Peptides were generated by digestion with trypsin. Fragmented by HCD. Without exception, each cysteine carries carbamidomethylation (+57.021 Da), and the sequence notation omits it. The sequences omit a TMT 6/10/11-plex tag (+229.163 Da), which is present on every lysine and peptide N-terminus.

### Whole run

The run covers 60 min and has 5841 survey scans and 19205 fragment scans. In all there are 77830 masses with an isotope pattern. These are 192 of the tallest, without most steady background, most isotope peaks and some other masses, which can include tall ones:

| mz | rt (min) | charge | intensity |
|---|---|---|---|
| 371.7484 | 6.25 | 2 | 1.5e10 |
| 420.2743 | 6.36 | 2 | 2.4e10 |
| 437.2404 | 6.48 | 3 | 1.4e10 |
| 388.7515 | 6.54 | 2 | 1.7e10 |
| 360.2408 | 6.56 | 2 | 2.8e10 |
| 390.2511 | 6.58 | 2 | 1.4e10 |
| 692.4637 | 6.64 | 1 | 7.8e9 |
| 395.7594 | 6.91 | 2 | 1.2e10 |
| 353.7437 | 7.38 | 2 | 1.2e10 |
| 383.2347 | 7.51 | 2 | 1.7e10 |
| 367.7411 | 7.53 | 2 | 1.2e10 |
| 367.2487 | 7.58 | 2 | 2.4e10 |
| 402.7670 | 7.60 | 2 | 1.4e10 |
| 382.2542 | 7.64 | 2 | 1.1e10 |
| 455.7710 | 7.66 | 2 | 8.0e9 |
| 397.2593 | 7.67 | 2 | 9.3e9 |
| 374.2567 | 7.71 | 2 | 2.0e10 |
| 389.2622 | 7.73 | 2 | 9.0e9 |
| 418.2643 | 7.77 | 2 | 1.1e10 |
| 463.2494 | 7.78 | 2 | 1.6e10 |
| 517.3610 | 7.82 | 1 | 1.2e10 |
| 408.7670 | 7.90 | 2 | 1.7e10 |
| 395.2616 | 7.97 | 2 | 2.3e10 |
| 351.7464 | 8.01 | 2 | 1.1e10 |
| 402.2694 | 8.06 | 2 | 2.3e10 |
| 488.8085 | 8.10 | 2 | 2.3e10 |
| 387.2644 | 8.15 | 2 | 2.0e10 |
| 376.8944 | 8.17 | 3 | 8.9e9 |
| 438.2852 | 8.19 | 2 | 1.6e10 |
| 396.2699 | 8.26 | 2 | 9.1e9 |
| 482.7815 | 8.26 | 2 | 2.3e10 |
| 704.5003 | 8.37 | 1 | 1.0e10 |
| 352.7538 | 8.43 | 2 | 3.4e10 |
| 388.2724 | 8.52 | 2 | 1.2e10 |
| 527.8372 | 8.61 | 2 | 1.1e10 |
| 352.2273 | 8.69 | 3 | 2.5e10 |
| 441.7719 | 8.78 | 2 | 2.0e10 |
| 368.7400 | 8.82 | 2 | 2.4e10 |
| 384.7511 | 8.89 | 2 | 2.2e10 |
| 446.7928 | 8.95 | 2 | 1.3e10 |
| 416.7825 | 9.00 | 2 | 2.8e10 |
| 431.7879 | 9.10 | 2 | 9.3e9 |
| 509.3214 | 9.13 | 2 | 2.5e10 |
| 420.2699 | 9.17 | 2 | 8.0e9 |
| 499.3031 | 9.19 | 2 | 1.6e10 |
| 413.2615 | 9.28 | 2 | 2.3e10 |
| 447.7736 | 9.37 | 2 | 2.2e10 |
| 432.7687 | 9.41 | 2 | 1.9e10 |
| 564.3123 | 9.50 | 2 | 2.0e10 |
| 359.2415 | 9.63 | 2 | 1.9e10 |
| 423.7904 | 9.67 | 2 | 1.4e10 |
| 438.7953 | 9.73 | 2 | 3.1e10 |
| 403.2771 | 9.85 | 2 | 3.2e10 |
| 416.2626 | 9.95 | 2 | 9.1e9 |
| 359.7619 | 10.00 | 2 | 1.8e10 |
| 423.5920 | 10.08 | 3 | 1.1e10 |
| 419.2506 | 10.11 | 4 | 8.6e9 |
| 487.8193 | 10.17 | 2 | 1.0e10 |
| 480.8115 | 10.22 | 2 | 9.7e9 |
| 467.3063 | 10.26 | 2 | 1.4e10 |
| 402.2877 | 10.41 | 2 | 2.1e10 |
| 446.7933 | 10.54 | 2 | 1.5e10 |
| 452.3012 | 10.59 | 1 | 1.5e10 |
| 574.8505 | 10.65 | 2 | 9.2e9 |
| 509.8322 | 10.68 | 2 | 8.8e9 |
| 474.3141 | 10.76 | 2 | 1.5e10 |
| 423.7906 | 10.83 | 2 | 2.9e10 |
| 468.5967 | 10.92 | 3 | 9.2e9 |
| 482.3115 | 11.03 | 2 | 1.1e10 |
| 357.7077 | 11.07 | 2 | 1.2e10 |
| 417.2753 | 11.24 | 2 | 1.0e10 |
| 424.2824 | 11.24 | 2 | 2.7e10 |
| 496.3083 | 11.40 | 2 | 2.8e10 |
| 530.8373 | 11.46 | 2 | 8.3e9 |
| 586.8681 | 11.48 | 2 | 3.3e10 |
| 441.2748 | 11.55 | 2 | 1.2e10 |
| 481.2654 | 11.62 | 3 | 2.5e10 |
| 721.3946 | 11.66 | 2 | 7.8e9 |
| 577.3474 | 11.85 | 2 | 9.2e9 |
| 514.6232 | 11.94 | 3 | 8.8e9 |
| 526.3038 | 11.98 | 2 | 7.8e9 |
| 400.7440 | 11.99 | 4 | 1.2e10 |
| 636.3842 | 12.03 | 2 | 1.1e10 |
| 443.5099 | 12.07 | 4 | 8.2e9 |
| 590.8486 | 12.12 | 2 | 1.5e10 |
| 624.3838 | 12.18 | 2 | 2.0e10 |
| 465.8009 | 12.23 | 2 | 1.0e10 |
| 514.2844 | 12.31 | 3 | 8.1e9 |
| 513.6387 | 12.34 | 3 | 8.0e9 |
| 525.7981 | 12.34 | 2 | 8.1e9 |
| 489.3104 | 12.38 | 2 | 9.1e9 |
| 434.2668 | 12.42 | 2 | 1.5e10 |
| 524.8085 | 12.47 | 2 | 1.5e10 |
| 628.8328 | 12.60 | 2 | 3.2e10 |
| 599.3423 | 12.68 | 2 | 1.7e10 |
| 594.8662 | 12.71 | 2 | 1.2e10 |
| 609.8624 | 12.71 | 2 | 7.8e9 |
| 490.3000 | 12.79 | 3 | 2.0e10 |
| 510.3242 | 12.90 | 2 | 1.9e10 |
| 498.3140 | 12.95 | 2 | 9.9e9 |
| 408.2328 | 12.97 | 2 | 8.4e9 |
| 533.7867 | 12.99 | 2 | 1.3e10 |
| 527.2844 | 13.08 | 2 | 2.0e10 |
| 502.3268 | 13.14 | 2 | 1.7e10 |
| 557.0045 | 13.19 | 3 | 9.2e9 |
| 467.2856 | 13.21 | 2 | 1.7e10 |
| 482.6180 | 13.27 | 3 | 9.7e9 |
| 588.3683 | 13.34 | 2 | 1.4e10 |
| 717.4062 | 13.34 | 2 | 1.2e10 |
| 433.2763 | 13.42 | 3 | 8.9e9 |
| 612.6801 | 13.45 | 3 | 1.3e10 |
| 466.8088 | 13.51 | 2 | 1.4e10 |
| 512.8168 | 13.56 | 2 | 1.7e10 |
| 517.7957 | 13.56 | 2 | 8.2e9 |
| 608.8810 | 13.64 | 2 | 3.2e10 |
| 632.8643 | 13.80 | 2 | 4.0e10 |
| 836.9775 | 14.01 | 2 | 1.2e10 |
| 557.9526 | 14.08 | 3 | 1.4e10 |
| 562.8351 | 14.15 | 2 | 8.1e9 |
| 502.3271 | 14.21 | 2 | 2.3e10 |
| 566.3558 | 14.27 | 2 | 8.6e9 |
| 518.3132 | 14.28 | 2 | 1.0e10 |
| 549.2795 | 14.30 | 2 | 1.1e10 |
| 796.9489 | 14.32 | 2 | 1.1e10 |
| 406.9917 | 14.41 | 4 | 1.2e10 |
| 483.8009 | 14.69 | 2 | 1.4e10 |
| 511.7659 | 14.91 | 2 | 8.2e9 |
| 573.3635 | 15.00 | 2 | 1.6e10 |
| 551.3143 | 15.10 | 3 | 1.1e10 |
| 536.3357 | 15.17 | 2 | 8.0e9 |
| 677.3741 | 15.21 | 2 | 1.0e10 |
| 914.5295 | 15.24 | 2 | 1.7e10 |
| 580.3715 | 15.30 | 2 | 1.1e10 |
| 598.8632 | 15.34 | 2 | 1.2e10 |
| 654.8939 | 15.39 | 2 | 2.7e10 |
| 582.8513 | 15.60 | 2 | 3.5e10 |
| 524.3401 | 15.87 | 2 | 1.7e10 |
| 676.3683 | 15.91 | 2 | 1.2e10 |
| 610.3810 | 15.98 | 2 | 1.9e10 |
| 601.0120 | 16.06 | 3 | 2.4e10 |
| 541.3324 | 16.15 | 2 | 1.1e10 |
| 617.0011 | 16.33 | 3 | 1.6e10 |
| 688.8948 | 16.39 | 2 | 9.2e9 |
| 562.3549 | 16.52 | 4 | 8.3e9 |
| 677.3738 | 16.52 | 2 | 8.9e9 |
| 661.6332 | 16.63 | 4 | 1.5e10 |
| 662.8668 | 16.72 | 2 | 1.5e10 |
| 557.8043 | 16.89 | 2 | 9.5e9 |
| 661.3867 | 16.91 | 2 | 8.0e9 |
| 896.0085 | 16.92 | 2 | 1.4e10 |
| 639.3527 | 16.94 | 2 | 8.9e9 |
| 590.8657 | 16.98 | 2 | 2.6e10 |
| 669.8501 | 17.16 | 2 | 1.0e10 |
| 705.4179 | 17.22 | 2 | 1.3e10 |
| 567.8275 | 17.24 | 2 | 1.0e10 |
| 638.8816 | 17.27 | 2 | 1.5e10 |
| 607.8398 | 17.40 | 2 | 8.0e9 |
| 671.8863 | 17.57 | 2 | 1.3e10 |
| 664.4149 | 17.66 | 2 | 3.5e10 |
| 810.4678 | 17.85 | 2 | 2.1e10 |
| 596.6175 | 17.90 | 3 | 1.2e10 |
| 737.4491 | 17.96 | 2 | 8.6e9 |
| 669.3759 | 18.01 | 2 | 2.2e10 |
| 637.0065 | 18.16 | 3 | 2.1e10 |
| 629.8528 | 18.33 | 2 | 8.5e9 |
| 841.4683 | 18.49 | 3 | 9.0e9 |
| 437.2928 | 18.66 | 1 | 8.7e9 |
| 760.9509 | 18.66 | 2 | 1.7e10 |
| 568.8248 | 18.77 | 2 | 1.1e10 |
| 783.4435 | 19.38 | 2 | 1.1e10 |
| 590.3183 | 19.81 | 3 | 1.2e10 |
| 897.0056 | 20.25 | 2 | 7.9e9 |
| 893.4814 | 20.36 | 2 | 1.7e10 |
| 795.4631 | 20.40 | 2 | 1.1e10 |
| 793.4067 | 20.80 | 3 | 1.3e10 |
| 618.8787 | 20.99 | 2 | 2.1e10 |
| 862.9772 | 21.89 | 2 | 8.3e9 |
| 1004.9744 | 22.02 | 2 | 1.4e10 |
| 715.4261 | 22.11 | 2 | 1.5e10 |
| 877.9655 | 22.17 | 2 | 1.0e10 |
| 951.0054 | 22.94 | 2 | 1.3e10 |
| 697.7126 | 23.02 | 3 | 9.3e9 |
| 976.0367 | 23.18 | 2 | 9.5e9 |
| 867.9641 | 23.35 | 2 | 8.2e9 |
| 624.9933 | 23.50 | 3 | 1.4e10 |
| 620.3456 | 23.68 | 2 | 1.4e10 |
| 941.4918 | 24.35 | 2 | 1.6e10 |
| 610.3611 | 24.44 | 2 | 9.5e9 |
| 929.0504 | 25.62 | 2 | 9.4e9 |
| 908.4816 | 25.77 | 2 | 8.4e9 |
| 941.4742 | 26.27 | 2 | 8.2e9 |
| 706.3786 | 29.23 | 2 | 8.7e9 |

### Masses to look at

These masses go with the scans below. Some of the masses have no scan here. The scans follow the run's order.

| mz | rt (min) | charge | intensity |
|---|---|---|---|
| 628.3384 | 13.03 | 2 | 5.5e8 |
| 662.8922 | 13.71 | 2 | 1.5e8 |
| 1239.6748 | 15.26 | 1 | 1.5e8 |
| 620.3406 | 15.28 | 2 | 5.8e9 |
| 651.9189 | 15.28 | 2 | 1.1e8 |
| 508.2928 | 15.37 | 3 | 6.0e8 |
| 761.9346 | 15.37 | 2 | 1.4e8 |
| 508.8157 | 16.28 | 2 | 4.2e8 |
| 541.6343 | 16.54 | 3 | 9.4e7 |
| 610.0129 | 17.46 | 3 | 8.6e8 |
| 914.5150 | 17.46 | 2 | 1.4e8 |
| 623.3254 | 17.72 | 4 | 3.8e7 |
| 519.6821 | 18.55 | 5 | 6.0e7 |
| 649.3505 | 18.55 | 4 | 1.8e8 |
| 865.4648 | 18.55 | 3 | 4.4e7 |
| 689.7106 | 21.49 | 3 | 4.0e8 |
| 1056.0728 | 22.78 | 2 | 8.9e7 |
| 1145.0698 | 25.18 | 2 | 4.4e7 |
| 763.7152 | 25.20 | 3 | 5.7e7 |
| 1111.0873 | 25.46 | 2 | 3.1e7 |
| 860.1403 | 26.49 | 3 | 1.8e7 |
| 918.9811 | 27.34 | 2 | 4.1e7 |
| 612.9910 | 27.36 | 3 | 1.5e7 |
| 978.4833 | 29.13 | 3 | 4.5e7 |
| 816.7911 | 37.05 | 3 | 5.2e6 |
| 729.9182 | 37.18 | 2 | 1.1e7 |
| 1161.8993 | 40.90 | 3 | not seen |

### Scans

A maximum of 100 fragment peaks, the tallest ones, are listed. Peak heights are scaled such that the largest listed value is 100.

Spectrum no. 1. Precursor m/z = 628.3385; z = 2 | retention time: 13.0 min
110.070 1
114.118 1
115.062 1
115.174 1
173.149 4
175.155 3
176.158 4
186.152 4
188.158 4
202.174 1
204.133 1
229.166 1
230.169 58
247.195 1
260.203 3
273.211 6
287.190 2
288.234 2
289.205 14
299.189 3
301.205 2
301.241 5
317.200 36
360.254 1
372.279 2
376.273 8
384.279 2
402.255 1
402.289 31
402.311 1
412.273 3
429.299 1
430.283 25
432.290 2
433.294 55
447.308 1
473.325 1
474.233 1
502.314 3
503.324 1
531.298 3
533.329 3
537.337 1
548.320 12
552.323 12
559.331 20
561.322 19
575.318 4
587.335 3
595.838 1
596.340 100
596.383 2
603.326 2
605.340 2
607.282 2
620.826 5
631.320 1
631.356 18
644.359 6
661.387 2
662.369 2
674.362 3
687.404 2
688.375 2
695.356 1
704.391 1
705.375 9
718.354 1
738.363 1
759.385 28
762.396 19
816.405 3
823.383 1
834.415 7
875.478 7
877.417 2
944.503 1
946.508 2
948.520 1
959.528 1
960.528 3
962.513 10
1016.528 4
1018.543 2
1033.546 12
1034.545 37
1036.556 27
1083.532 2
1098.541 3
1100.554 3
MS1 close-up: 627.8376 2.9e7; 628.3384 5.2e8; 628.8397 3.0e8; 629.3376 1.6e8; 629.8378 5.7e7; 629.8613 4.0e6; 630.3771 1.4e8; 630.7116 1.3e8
Peptide call: SIMM[Oxidation]DGK (almost certain)
Fragment ions: y1 at 376.27, y2 at 433.29, y3 at 548.32, y4 at 695.36, b1 at 317.20, b2 at 430.28, b3 at 561.32, b5 at 823.38, y3-NH3 at 531.30, y4-CH4SO at 631.36, y5-CH4SO at 762.40, y6-CH4SO at 875.48, b2-H2O at 412.27, b4-CH4SO at 644.36, b5-CH4SO at 759.39, b6-CH4SO at 816.41, a1 at 289.21, a2 at 402.29, a3 at 533.33, parent-CH4SO++ at 596.34, tag ion at 230.17

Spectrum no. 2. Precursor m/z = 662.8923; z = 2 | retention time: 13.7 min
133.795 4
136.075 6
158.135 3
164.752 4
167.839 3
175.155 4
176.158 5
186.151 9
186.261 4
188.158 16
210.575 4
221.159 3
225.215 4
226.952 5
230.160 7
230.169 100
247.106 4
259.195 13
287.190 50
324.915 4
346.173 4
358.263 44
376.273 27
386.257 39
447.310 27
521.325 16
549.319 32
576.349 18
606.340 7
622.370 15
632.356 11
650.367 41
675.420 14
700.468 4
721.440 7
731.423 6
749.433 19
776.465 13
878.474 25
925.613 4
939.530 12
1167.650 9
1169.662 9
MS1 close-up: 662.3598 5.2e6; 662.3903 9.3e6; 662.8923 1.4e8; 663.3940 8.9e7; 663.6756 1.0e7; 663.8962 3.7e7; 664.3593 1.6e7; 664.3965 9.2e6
Peptide call: GVYTVEAK (almost certain)
Fragment ions: y1 at 376.27, y2 at 447.31, y3 at 576.35, y4 at 675.42, y5 at 776.47, y6 at 939.53, b1 at 287.19, b2 at 386.26, b3 at 549.32, b4 at 650.37, b5 at 749.43, b6 at 878.47, b4-H2O at 632.36, b5-H2O at 731.42, a1 at 259.20, a2 at 358.26, a3 at 521.33, a4 at 622.37, a5 at 721.44, imm Y at 136.08, tag ion at 230.17

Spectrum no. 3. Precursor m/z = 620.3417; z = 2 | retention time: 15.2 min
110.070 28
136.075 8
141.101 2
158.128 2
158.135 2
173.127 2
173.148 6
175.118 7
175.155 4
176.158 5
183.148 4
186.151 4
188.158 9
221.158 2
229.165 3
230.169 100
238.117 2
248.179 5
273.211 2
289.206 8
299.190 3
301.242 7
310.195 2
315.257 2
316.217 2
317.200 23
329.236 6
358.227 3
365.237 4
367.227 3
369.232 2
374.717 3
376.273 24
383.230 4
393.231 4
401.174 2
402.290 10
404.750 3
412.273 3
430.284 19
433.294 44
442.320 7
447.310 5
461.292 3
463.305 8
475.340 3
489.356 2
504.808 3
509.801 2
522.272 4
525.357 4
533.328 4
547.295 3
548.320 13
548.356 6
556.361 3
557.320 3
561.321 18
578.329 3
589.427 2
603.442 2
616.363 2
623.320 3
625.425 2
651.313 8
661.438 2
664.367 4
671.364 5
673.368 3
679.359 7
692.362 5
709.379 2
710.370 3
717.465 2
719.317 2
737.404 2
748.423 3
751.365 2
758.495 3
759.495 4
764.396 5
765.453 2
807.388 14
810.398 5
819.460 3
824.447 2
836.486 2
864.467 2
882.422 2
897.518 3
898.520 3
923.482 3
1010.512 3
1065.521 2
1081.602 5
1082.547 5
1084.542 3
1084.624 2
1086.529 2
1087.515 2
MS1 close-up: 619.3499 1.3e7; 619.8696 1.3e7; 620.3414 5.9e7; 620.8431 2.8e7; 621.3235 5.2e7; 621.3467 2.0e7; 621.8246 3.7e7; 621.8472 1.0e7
Against scan 1, this peptide measures about 15.99 Da lighter. Recurring here: that scan's b1, b2, b3, y1, y2 and y3. Moved by the same mass: scan 1's b5 to 807.39, y4 to 679.36.
Peptide call: SIMMDGK (almost certain)
Fragment ions: y1 at 376.27, y2 at 433.29, y3 at 548.32, y4 at 679.36, y5 at 810.40, y6 at 923.48, b1 at 317.20, b2 at 430.28, b3 at 561.32, b4 at 692.36, b5 at 807.39, b2-H2O at 412.27, a1 at 289.21, a2 at 402.29, a3 at 533.33, a4 at 664.37, tag ion at 230.17

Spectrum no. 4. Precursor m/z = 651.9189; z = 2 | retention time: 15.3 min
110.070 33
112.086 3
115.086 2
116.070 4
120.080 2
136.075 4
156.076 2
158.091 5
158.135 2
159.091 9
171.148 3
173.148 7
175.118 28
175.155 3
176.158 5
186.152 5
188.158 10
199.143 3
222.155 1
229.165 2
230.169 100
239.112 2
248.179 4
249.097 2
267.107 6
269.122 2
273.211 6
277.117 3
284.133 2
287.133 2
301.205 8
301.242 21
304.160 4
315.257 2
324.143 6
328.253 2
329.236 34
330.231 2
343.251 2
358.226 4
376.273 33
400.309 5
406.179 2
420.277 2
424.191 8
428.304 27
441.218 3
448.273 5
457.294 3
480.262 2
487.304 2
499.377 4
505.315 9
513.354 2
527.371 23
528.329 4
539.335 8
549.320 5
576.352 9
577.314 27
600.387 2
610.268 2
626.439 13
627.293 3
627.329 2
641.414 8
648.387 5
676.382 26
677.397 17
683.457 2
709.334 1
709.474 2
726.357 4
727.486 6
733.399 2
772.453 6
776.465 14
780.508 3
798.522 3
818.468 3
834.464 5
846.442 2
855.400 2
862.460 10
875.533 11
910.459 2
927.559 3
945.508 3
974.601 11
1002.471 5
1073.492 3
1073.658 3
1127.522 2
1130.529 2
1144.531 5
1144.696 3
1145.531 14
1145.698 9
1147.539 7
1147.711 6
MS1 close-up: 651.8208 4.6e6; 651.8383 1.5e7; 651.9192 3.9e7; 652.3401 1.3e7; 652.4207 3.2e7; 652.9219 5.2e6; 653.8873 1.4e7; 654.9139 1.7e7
Peptide call: VVVVTAEK (almost certain)
Fragment ions: y1 at 376.27, y2 at 505.32, y3 at 576.35, y4 at 677.40, y5 at 776.47, y6 at 875.53, y7 at 974.60, b1 at 329.24, b2 at 428.30, b3 at 527.37, b4 at 626.44, b5 at 727.49, b6 at 798.52, b7 at 927.56, y2-H2O at 487.30, b5-H2O at 709.47, b6-H2O at 780.51, a1 at 301.24, a2 at 400.31, a3 at 499.38, tag ion at 230.17

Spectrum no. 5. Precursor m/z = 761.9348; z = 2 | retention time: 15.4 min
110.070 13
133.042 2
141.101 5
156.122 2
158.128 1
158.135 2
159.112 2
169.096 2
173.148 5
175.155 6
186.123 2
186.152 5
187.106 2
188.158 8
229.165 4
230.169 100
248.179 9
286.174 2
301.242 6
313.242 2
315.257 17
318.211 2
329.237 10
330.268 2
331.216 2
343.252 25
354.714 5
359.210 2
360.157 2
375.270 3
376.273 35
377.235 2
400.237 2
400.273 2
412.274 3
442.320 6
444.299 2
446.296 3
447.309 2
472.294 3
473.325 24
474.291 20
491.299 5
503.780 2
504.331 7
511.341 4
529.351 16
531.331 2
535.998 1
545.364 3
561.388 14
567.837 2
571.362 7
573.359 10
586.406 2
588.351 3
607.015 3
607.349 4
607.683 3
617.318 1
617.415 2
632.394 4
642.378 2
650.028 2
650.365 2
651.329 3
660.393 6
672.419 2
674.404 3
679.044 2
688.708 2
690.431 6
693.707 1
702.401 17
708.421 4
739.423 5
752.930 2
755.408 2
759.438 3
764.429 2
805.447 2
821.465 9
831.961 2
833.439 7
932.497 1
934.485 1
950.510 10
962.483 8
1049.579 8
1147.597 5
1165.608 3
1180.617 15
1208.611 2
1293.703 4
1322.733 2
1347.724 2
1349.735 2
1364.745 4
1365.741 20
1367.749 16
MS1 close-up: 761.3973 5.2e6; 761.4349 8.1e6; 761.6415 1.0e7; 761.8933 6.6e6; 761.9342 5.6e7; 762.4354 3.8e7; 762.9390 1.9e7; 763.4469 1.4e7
Peptide call: ITSIDTSEAK (almost certain)
Fragment ions: y1 at 376.27, y2 at 447.31, y5 at 764.43, y9 at 1180.62, b1 at 343.25, b2 at 444.30, b3 at 531.33, b5 at 759.44, b9 at 1147.60, a1 at 315.26, parent-H2O++ at 752.93, tag ion at 230.17
Likely interfering peptide: EIVHIQAGQCGNQIGAK (3+), giving b2 at 472.29, y3 at 504.33, b3 at 571.36, y4 at 617.42, b4 at 708.42

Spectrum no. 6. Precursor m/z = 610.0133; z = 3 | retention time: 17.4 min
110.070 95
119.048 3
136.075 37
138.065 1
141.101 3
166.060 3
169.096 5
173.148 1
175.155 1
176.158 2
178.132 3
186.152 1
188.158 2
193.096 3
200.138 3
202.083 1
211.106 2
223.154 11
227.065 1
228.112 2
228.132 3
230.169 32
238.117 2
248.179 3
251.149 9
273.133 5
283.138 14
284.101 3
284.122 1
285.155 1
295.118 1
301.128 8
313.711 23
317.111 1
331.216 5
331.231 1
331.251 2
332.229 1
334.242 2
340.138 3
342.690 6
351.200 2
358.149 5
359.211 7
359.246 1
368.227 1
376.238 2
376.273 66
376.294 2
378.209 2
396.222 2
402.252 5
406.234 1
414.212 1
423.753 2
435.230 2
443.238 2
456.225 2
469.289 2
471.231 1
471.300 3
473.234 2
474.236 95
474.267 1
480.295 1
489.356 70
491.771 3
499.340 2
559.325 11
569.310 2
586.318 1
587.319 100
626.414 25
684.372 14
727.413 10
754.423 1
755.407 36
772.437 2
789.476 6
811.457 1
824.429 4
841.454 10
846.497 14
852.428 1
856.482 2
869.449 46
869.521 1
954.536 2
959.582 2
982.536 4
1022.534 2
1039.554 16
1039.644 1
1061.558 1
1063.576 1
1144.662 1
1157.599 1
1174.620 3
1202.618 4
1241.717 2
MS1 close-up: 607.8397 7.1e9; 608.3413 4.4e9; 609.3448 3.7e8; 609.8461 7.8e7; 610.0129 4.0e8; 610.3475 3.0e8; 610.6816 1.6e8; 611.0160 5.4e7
Peptide call: EDLPANLGYHLK (almost certain)
Fragment ions: y1 at 376.27, y2 at 489.36, y3 at 626.41, y3++ at 313.71, y4 at 789.48, y5 at 846.50, y5++ at 423.75, y6 at 959.58, y6++ at 480.30, y8 at 1144.66, y9 at 1241.72, b1 at 359.21, b2 at 474.24, b3 at 587.32, b4 at 684.37, b5 at 755.41, b6 at 869.45, b7 at 982.54, b8 at 1039.55, b9 at 1202.62, y1-NH3 at 359.25, b2-H2O at 456.23, b3-H2O at 569.31, b6-NH3 at 852.43, b8-NH3 at 1022.53, a1 at 331.22, a3 at 559.33, a5 at 727.41, a6 at 841.45, a7 at 954.54, a9 at 1174.62, int(PA-CO) at 141.10, int(PA) at 169.10, int(NL-CO) at 200.14, int(HL-CO) at 223.15, int(NL) at 228.13, int(HL) at 251.15, int(YH-CO) at 273.13, int(PAN) at 283.14, int(NLG) at 285.16, int(YH) at 301.13, int(GYH) at 358.15, int(LPAN) at 396.22, int(YHL) at 414.21, int(LGYH) at 471.23, imm H at 110.07, imm Y at 136.08, tag ion at 230.17

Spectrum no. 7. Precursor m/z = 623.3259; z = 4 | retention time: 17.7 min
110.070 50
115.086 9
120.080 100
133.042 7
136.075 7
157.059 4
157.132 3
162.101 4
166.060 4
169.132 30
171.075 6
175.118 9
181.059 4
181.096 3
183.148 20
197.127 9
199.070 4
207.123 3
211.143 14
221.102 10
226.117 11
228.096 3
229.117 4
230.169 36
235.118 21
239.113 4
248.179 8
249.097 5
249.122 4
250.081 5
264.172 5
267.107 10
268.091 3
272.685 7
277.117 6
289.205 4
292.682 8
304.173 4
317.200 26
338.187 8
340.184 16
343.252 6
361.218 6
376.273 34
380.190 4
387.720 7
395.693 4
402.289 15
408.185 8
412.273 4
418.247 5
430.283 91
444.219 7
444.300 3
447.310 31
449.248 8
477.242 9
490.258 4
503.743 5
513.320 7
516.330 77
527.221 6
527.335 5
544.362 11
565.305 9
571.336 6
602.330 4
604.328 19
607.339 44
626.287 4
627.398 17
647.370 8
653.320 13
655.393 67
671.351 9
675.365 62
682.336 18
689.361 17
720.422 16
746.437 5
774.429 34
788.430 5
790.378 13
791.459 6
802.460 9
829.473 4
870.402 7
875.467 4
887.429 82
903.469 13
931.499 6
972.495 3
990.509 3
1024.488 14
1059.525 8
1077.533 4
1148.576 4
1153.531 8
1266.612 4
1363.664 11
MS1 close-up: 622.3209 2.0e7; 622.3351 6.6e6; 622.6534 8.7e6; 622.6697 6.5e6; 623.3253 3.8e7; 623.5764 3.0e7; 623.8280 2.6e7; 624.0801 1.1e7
Peptide call: not identified

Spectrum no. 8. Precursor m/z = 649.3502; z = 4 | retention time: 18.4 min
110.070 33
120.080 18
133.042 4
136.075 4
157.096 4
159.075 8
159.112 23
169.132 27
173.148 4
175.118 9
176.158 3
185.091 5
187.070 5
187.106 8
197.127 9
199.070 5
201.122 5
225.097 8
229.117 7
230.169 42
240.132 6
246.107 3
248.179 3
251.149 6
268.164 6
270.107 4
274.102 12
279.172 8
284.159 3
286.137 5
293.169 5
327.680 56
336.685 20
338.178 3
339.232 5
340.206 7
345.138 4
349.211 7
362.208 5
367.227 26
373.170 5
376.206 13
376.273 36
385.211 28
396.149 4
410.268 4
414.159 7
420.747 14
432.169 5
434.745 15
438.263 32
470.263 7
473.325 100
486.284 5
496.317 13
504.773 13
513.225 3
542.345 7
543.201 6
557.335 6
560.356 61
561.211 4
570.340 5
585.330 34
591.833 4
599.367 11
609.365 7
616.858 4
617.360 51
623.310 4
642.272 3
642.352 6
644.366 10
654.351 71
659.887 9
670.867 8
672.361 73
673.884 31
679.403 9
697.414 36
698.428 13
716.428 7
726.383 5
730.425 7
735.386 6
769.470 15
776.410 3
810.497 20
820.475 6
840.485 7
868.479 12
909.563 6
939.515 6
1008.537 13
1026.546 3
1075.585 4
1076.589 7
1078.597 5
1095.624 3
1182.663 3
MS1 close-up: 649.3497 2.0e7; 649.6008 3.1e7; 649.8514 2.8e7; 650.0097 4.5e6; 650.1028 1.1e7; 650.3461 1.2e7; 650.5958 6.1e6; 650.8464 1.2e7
Peptide call: HAFSPVASVESASGEVLHSPK (almost certain)
Fragment ions: y1 at 376.27, y2 at 473.33, y3 at 560.36, y4 at 697.41, y4++ at 349.21, y5 at 810.50, y6 at 909.56, y8 at 1095.62, y9 at 1182.66, y9++ at 591.83, y11++ at 670.87, y12++ at 735.39, b1 at 367.23, b2 at 438.26, b3 at 585.33, b3++ at 293.17, b4 at 672.36, b4++ at 336.69, b5++ at 385.21, b6 at 868.48, b6++ at 434.75, b7 at 939.52, b7++ at 470.26, b8 at 1026.55, y3-H2O at 542.35, y4-H2O at 679.40, y4-H2O++ at 340.21, y8-NH3 at 1078.60, y12-H2O++ at 726.38, y13-NH3++ at 776.41, b4-H2O at 654.35, b4-H2O++ at 327.68, b5-H2O++ at 376.21, b8-H2O at 1008.54, b8-H2O++ at 504.77, a1 at 339.23, a2 at 410.27, a3 at 557.34, a4 at 644.37, a6 at 840.49, int(SP-CO) at 157.10, int(AS) at 159.08, int(SV-CO) at 159.11, int(PV-CO) at 169.13, int(SP) at 185.09, int(GE) at 187.07, int(SV) at 187.11, int(PV) at 197.13, int(VE-CO) at 201.12, int(HS) at 225.10, int(VE) at 229.12, int(SAS) at 246.11, int(LH) at 251.15, int(PVA) at 268.16, int(SGE) at 274.10, int(SPV) at 284.16, int(GEV) at 286.14, int(LHS) at 338.18, int(ASGE) at 345.14, int(SGEV) at 373.17, imm H at 110.07, imm F at 120.08, tag ion at 230.17

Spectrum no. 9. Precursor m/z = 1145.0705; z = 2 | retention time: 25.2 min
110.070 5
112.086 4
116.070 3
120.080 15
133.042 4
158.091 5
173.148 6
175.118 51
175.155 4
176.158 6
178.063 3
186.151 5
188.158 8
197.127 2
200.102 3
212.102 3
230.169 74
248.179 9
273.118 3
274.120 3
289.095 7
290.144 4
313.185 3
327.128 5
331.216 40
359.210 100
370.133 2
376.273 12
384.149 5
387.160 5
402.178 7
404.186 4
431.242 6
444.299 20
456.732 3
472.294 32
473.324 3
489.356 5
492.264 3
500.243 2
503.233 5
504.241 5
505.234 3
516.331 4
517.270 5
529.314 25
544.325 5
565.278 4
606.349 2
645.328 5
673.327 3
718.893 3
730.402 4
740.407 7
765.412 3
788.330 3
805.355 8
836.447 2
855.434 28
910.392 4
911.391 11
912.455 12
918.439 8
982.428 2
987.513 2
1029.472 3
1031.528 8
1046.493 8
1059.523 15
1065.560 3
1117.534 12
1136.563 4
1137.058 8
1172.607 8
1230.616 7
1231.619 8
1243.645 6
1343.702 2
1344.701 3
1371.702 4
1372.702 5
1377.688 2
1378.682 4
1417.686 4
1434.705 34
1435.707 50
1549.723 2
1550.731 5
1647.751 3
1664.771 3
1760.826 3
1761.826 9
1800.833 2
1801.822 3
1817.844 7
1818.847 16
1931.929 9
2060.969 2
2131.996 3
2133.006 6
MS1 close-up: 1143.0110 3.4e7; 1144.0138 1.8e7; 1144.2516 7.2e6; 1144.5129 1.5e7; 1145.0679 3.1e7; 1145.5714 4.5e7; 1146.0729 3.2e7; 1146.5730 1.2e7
Peptide call: EIGPNDGFLAQLCQLNDR (almost certain)
Fragment ions: y1 at 175.12, y2 at 290.14, y3 at 404.19, y4 at 517.27, y5 at 645.33, y6 at 805.36, y7 at 918.44, y8 at 1046.49, y9 at 1117.53, y10 at 1230.62, y11 at 1377.69, y12 at 1434.71, y13 at 1549.72, y15 at 1760.83, y16 at 1817.84, b1 at 359.21, b2 at 472.29, b3 at 529.31, b5 at 740.41, b6 at 855.43, b7 at 912.46, b8 at 1059.52, b9 at 1172.61, b10 at 1243.65, b11 at 1371.70, y1-NH3 at 158.09, y2-NH3 at 273.12, y3-NH3 at 387.16, y4-NH3 at 500.24, y6-NH3 at 788.33, y8-NH3 at 1029.47, y12-NH3 at 1417.69, y16-NH3 at 1800.83, a1 at 331.22, a2 at 444.30, a8 at 1031.53, a11 at 1343.70, parent-NH3++ at 1136.56, int(AQ) at 200.10, int(PN) at 212.10, int(LC) at 274.12, int(CQ) at 289.10, int(LAQ) at 313.19, int(PND) at 327.13, int(GPND) at 384.15, int(QLC) at 402.18, imm R-NH3 at 112.09, imm F at 120.08, imm C(cam) at 133.04, tag ion at 230.17, parent-NH3++ isotope at 1137.06, y10 isotope at 1231.62, a11 isotope at 1344.70, b11 isotope at 1372.70, y11 isotope at 1378.68, y12 isotope at 1435.71, y16-NH3 isotope at 1801.82

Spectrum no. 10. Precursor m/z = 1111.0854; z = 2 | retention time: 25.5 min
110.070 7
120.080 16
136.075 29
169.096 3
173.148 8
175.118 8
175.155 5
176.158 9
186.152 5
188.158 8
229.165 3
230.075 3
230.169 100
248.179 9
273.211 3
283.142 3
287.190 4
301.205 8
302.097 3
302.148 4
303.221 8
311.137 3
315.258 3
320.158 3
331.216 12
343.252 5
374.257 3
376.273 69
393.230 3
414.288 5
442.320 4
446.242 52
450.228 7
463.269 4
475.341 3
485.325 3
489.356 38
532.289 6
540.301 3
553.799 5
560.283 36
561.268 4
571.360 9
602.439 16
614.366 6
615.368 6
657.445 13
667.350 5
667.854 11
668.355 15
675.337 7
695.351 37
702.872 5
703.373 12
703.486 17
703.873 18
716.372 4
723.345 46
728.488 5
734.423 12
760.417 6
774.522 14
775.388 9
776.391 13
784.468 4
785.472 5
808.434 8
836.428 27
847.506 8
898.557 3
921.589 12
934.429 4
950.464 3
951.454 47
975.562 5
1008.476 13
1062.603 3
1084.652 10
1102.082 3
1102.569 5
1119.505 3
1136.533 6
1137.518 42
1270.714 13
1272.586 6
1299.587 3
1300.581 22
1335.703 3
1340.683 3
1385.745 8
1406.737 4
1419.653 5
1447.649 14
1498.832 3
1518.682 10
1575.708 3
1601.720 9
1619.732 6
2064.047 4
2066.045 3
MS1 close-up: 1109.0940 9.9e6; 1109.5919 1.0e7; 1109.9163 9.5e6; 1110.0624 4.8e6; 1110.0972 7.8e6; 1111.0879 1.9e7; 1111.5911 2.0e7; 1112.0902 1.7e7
Peptide call: TDNYIN[Deamidated]GEYFATIIK (almost certain)
Fragment ions: y1 at 376.27, y2 at 489.36, y3 at 602.44, y4 at 703.49, y5 at 774.52, y6 at 921.59, y7 at 1084.65, y9 at 1270.71, y10 at 1385.75, y11 at 1498.83, b1 at 331.22, b2 at 446.24, b3 at 560.28, b4 at 723.35, b5 at 836.43, b6 at 951.45, b7 at 1008.48, b8 at 1137.52, b9 at 1300.58, b10 at 1447.65, b11 at 1518.68, b12 at 1619.73, b6-NH3 at 934.43, b8-H2O at 1119.51, b12-H2O at 1601.72, a1 at 303.22, a3 at 532.29, a4 at 695.35, a5 at 808.43, a9 at 1272.59, a10 at 1419.65, parent-H2O++ at 1102.08, parent-NH3++ at 1102.57, int(DN) at 230.08, int(YF-CO) at 283.14, int(N[Deamidated]GE) at 302.10, int(FAT-H2O) at 302.15, int(YF) at 311.14, int(FAT) at 320.16, imm F at 120.08, imm Y at 136.08, tag ion at 230.17

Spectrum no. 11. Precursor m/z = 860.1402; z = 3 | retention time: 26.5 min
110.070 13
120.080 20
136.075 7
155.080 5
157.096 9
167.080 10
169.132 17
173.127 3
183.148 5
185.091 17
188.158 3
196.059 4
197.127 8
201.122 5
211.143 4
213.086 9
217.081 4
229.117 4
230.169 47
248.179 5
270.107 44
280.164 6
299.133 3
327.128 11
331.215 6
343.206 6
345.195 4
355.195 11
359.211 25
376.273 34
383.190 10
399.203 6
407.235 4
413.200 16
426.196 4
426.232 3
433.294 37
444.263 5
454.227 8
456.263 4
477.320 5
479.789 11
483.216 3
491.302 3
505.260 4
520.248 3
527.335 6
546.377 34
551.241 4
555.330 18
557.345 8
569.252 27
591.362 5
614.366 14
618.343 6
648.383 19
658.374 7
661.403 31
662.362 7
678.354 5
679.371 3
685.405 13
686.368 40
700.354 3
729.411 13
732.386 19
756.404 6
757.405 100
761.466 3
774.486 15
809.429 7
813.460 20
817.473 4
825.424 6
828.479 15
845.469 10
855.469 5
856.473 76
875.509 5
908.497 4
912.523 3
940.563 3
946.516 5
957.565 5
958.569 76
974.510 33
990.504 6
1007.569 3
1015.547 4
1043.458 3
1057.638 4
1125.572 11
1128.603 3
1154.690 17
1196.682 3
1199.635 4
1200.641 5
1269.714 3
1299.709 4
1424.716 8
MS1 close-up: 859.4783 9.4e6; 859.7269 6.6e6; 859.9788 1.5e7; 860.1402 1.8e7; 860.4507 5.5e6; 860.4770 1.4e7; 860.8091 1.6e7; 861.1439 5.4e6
Peptide call: EPVMAVPGDLADPVPSLDLGK (almost certain)
Fragment ions: y1 at 376.27, y2 at 433.29, y3 at 546.38, y4 at 661.40, y5 at 774.49, y7 at 958.57, y7++ at 479.79, y8 at 1057.64, y9 at 1154.69, y10 at 1269.71, b1 at 359.21, b2 at 456.26, b3 at 555.33, b4 at 686.37, b5 at 757.41, b6 at 856.47, b9 at 1125.57, b12 at 1424.72, y7-H2O at 940.56, y11-NH3++ at 662.36, a1 at 331.22, a3 at 527.34, a4 at 658.37, a5 at 729.41, a6 at 828.48, int(PG) at 155.08, int(PS-CO) at 157.10, int(PS-H2O) at 167.08, int(PV-CO) at 169.13, int(SL-CO) at 173.13, int(PS) at 185.09, int(PV) at 197.13, int(SL) at 201.12, int(DP) at 213.09, int(DL) at 229.12, int(PGD) at 270.11, int(PGDL) at 383.19, int(PVMA) at 399.20, int(PSLD) at 413.20, int(PGDLA) at 454.23, int(PGDLAD) at 569.25, tag ion at 230.17

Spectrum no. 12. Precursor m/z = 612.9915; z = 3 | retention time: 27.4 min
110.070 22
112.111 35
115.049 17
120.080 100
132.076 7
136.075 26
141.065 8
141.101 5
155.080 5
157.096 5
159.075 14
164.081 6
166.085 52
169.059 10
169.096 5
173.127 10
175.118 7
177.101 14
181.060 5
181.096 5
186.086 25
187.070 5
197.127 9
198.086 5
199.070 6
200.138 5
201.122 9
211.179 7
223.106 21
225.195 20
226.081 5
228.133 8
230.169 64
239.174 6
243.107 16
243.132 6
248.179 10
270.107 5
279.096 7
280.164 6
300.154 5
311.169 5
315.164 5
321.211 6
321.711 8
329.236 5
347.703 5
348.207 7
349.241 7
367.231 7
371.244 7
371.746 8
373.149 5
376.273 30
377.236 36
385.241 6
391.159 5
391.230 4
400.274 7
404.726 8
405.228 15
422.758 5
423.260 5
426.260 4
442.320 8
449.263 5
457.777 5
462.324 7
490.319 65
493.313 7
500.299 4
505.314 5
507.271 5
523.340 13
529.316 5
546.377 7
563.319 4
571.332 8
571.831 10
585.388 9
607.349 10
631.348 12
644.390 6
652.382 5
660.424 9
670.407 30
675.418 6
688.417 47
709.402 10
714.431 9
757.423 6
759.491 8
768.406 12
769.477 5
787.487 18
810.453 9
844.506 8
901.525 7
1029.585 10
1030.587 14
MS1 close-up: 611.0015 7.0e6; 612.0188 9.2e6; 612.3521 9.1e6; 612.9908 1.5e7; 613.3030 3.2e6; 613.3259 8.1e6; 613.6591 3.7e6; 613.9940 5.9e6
Peptide call: FLPTVGGQLESAGQGF (almost certain)
Fragment ions: y1 at 166.09, y2 at 223.11, b1 at 377.24, b2 at 490.32, b4 at 688.42, b5 at 787.49, b6 at 844.51, b7 at 901.53, b8 at 1029.59, y4-NH3 at 391.16, b4-H2O at 670.41, b5-H2O at 769.48, a1 at 349.24, a2 at 462.32, a4 at 660.42, a5 at 759.49, int(GGQ) at 243.11, int(TVGG) at 315.16, imm F at 120.08, tag ion at 230.17

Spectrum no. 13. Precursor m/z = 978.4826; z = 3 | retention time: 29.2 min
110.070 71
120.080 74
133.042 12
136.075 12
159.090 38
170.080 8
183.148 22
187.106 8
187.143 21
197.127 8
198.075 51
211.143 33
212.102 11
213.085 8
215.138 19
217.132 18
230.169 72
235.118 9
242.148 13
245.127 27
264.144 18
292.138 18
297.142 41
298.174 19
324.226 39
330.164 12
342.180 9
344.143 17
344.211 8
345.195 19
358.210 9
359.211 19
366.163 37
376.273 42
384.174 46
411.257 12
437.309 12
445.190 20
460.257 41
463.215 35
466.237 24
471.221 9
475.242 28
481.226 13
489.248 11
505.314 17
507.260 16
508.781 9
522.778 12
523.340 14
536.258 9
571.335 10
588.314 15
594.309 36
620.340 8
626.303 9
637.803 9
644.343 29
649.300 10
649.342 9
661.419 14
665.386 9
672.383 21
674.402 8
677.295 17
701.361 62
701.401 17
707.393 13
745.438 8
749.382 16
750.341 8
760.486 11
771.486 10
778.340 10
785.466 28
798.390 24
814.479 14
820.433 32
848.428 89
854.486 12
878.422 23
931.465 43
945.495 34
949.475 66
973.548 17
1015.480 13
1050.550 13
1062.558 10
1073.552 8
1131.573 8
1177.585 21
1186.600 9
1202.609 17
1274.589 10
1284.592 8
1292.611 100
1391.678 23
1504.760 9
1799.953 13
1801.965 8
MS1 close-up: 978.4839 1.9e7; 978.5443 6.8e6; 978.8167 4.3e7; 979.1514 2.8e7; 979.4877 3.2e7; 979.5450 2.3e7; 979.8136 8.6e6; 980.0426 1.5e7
Peptide call: NLNTLCWAIGSISGAMHEEDEK (almost certain)
Fragment ions: y1 at 376.27, y2 at 505.31, y3 at 620.34, y4 at 749.38, y5 at 878.42, y6 at 1015.48, y9 at 1274.59, b1 at 344.21, b3 at 571.34, b4 at 672.38, b5 at 785.47, b6 at 945.50, b7 at 1131.57, b8 at 1202.61, imm H at 110.07, imm C(cam) at 133.04, imm W at 159.09, tag ion at 230.17

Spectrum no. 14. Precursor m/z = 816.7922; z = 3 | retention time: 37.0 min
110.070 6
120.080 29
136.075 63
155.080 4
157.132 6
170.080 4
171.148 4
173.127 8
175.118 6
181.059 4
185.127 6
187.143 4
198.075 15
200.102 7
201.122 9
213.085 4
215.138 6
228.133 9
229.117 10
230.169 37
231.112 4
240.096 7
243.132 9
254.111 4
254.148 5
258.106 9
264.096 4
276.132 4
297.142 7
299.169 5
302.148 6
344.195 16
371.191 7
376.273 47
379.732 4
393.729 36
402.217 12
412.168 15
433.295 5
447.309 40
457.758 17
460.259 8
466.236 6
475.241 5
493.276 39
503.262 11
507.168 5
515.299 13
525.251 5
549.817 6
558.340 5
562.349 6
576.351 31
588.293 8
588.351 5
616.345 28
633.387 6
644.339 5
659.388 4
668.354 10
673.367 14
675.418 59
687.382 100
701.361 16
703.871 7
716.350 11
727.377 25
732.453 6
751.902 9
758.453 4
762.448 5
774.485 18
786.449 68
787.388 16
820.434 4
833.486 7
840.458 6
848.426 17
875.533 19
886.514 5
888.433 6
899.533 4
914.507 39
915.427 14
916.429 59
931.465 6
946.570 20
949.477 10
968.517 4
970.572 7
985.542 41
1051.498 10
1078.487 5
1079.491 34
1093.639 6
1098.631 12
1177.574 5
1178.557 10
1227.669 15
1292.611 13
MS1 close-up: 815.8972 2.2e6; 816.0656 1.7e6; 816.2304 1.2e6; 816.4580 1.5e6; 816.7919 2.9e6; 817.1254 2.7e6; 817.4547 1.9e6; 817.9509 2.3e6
Peptide call: SGELAVQALEQFATVVEAK (almost certain)
Fragment ions: y1 at 376.27, y2 at 447.31, y3 at 576.35, y4 at 675.42, y5 at 774.49, y6 at 875.53, y7 at 946.57, y8 at 1093.64, b3 at 503.26, b4 at 616.35, b5 at 687.38, b6 at 786.45, b7 at 914.51, b8 at 985.54, b9 at 1098.63, b10 at 1227.67, y3-H2O at 558.34, b8-NH3 at 968.52, a4 at 588.35, a5 at 659.39, a6 at 758.45, a7 at 886.51, int(LA-CO) at 157.13, int(TV-CO) at 173.13, int(LA) at 185.13, int(QA) at 200.10, int(TV) at 201.12, int(EL-CO) at 215.14, int(VQ) at 228.13, int(VE) at 229.12, int(EQ-H2O) at 240.10, int(EL) at 243.13, int(EQ) at 258.11, int(QF) at 276.13, int(AVQ) at 299.17, int(LEQ) at 371.19, imm F at 120.08, tag ion at 230.17

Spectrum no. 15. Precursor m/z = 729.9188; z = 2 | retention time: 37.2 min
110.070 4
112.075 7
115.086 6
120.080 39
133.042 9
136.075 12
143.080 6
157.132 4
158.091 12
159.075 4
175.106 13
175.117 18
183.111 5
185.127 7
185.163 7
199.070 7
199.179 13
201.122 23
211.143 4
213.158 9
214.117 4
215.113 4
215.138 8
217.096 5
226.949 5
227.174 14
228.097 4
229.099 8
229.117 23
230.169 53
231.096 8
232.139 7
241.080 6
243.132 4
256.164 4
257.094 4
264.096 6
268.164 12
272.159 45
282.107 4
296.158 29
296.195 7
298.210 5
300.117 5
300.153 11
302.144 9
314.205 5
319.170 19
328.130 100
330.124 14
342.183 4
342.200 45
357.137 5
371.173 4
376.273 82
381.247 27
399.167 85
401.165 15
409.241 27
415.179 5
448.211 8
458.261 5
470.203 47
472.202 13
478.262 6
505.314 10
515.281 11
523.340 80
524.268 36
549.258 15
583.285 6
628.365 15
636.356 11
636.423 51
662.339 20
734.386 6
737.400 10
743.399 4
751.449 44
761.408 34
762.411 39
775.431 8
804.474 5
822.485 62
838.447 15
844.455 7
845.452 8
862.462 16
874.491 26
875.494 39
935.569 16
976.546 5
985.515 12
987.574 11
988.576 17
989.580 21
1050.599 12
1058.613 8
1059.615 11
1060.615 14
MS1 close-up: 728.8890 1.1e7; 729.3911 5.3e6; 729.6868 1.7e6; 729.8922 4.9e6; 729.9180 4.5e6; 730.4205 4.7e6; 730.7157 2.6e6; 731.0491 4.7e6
Peptide call: no peptide assigned

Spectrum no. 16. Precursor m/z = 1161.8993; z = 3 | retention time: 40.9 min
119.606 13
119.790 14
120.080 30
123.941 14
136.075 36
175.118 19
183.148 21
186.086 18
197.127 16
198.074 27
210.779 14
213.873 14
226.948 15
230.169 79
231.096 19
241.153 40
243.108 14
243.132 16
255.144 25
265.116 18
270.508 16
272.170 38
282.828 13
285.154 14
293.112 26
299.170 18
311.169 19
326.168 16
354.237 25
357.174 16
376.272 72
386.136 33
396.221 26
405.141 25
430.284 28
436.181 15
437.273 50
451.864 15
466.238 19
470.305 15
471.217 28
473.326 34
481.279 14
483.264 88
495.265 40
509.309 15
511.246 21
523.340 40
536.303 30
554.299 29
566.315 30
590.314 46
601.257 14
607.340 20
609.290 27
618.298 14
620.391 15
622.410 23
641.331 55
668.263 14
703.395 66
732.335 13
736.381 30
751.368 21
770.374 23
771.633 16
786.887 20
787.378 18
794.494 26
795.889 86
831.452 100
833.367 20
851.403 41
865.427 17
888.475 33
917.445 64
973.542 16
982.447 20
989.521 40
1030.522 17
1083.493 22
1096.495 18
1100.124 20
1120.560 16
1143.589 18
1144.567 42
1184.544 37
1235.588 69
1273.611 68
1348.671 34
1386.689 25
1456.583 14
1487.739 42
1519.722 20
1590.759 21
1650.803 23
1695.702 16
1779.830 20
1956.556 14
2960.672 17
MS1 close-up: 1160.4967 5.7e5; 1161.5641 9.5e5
Peptide call: MTQLQGTMDLGNAIEYTIENIFESAPNPR selected as M+1 (almost certain)
Fragment ions: y1 at 175.12, y2 at 272.17, y4 at 483.26, y5 at 554.30, y6 at 641.33, y7 at 770.37, y8 at 917.45, y9 at 1030.52, y10 at 1144.57, y11 at 1273.61, y12 at 1386.69, y13 at 1487.74, y14 at 1650.80, y15 at 1779.83, b3 at 590.31, b4 at 703.40, b5 at 831.45, b6 at 888.48, b7 at 989.52, b8 at 1120.56, b9 at 1235.59, b10 at 1348.67, b12 at 1519.72, b13 at 1590.76, y2-NH3 at 255.14, y4-NH3 at 466.24, int(GNA) at 243.11, int(LGN) at 285.15, int(LQG) at 299.17, int(IEN) at 357.17, int(GTMD) at 405.14, imm F at 120.08, imm Y at 136.08, tag ion at 230.17

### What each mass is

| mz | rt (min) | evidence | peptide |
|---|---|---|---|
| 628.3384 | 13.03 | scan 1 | SIMM[Oxidation]DGK |
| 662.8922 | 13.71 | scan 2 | GVYTVEAK |
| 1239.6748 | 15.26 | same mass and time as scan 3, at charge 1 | SIMMDGK |
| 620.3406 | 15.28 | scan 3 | SIMMDGK |
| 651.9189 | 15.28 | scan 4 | VVVVTAEK |
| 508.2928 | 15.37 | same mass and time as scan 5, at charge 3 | ITSIDTSEAK |
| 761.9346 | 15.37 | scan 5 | ITSIDTSEAK |
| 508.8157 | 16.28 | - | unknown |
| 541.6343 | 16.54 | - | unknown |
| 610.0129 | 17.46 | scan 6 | EDLPANLGYHLK |
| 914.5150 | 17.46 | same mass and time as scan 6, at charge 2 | EDLPANLGYHLK |
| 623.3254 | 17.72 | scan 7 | unknown |
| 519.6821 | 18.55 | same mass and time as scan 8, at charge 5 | HAFSPVASVESASGEVLHSPK |
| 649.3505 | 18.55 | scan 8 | HAFSPVASVESASGEVLHSPK |
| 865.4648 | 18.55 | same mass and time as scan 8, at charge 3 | HAFSPVASVESASGEVLHSPK |
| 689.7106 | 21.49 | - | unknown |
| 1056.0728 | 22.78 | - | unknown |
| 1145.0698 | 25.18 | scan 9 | EIGPNDGFLAQLCQLNDR |
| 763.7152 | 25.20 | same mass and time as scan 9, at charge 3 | EIGPNDGFLAQLCQLNDR |
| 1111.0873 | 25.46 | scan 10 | TDNYIN[Deamidated]GEYFATIIK |
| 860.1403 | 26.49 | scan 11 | EPVMAVPGDLADPVPSLDLGK |
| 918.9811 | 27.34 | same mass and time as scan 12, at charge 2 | FLPTVGGQLESAGQGF |
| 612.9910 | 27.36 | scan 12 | FLPTVGGQLESAGQGF |
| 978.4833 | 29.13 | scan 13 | NLNTLCWAIGSISGAMHEEDEK |
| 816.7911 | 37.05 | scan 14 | SGELAVQALEQFATVVEAK |
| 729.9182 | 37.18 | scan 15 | unknown |
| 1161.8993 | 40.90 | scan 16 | MTQLQGTMDLGNAIEYTIENIFESAPNPR selected as M+1 |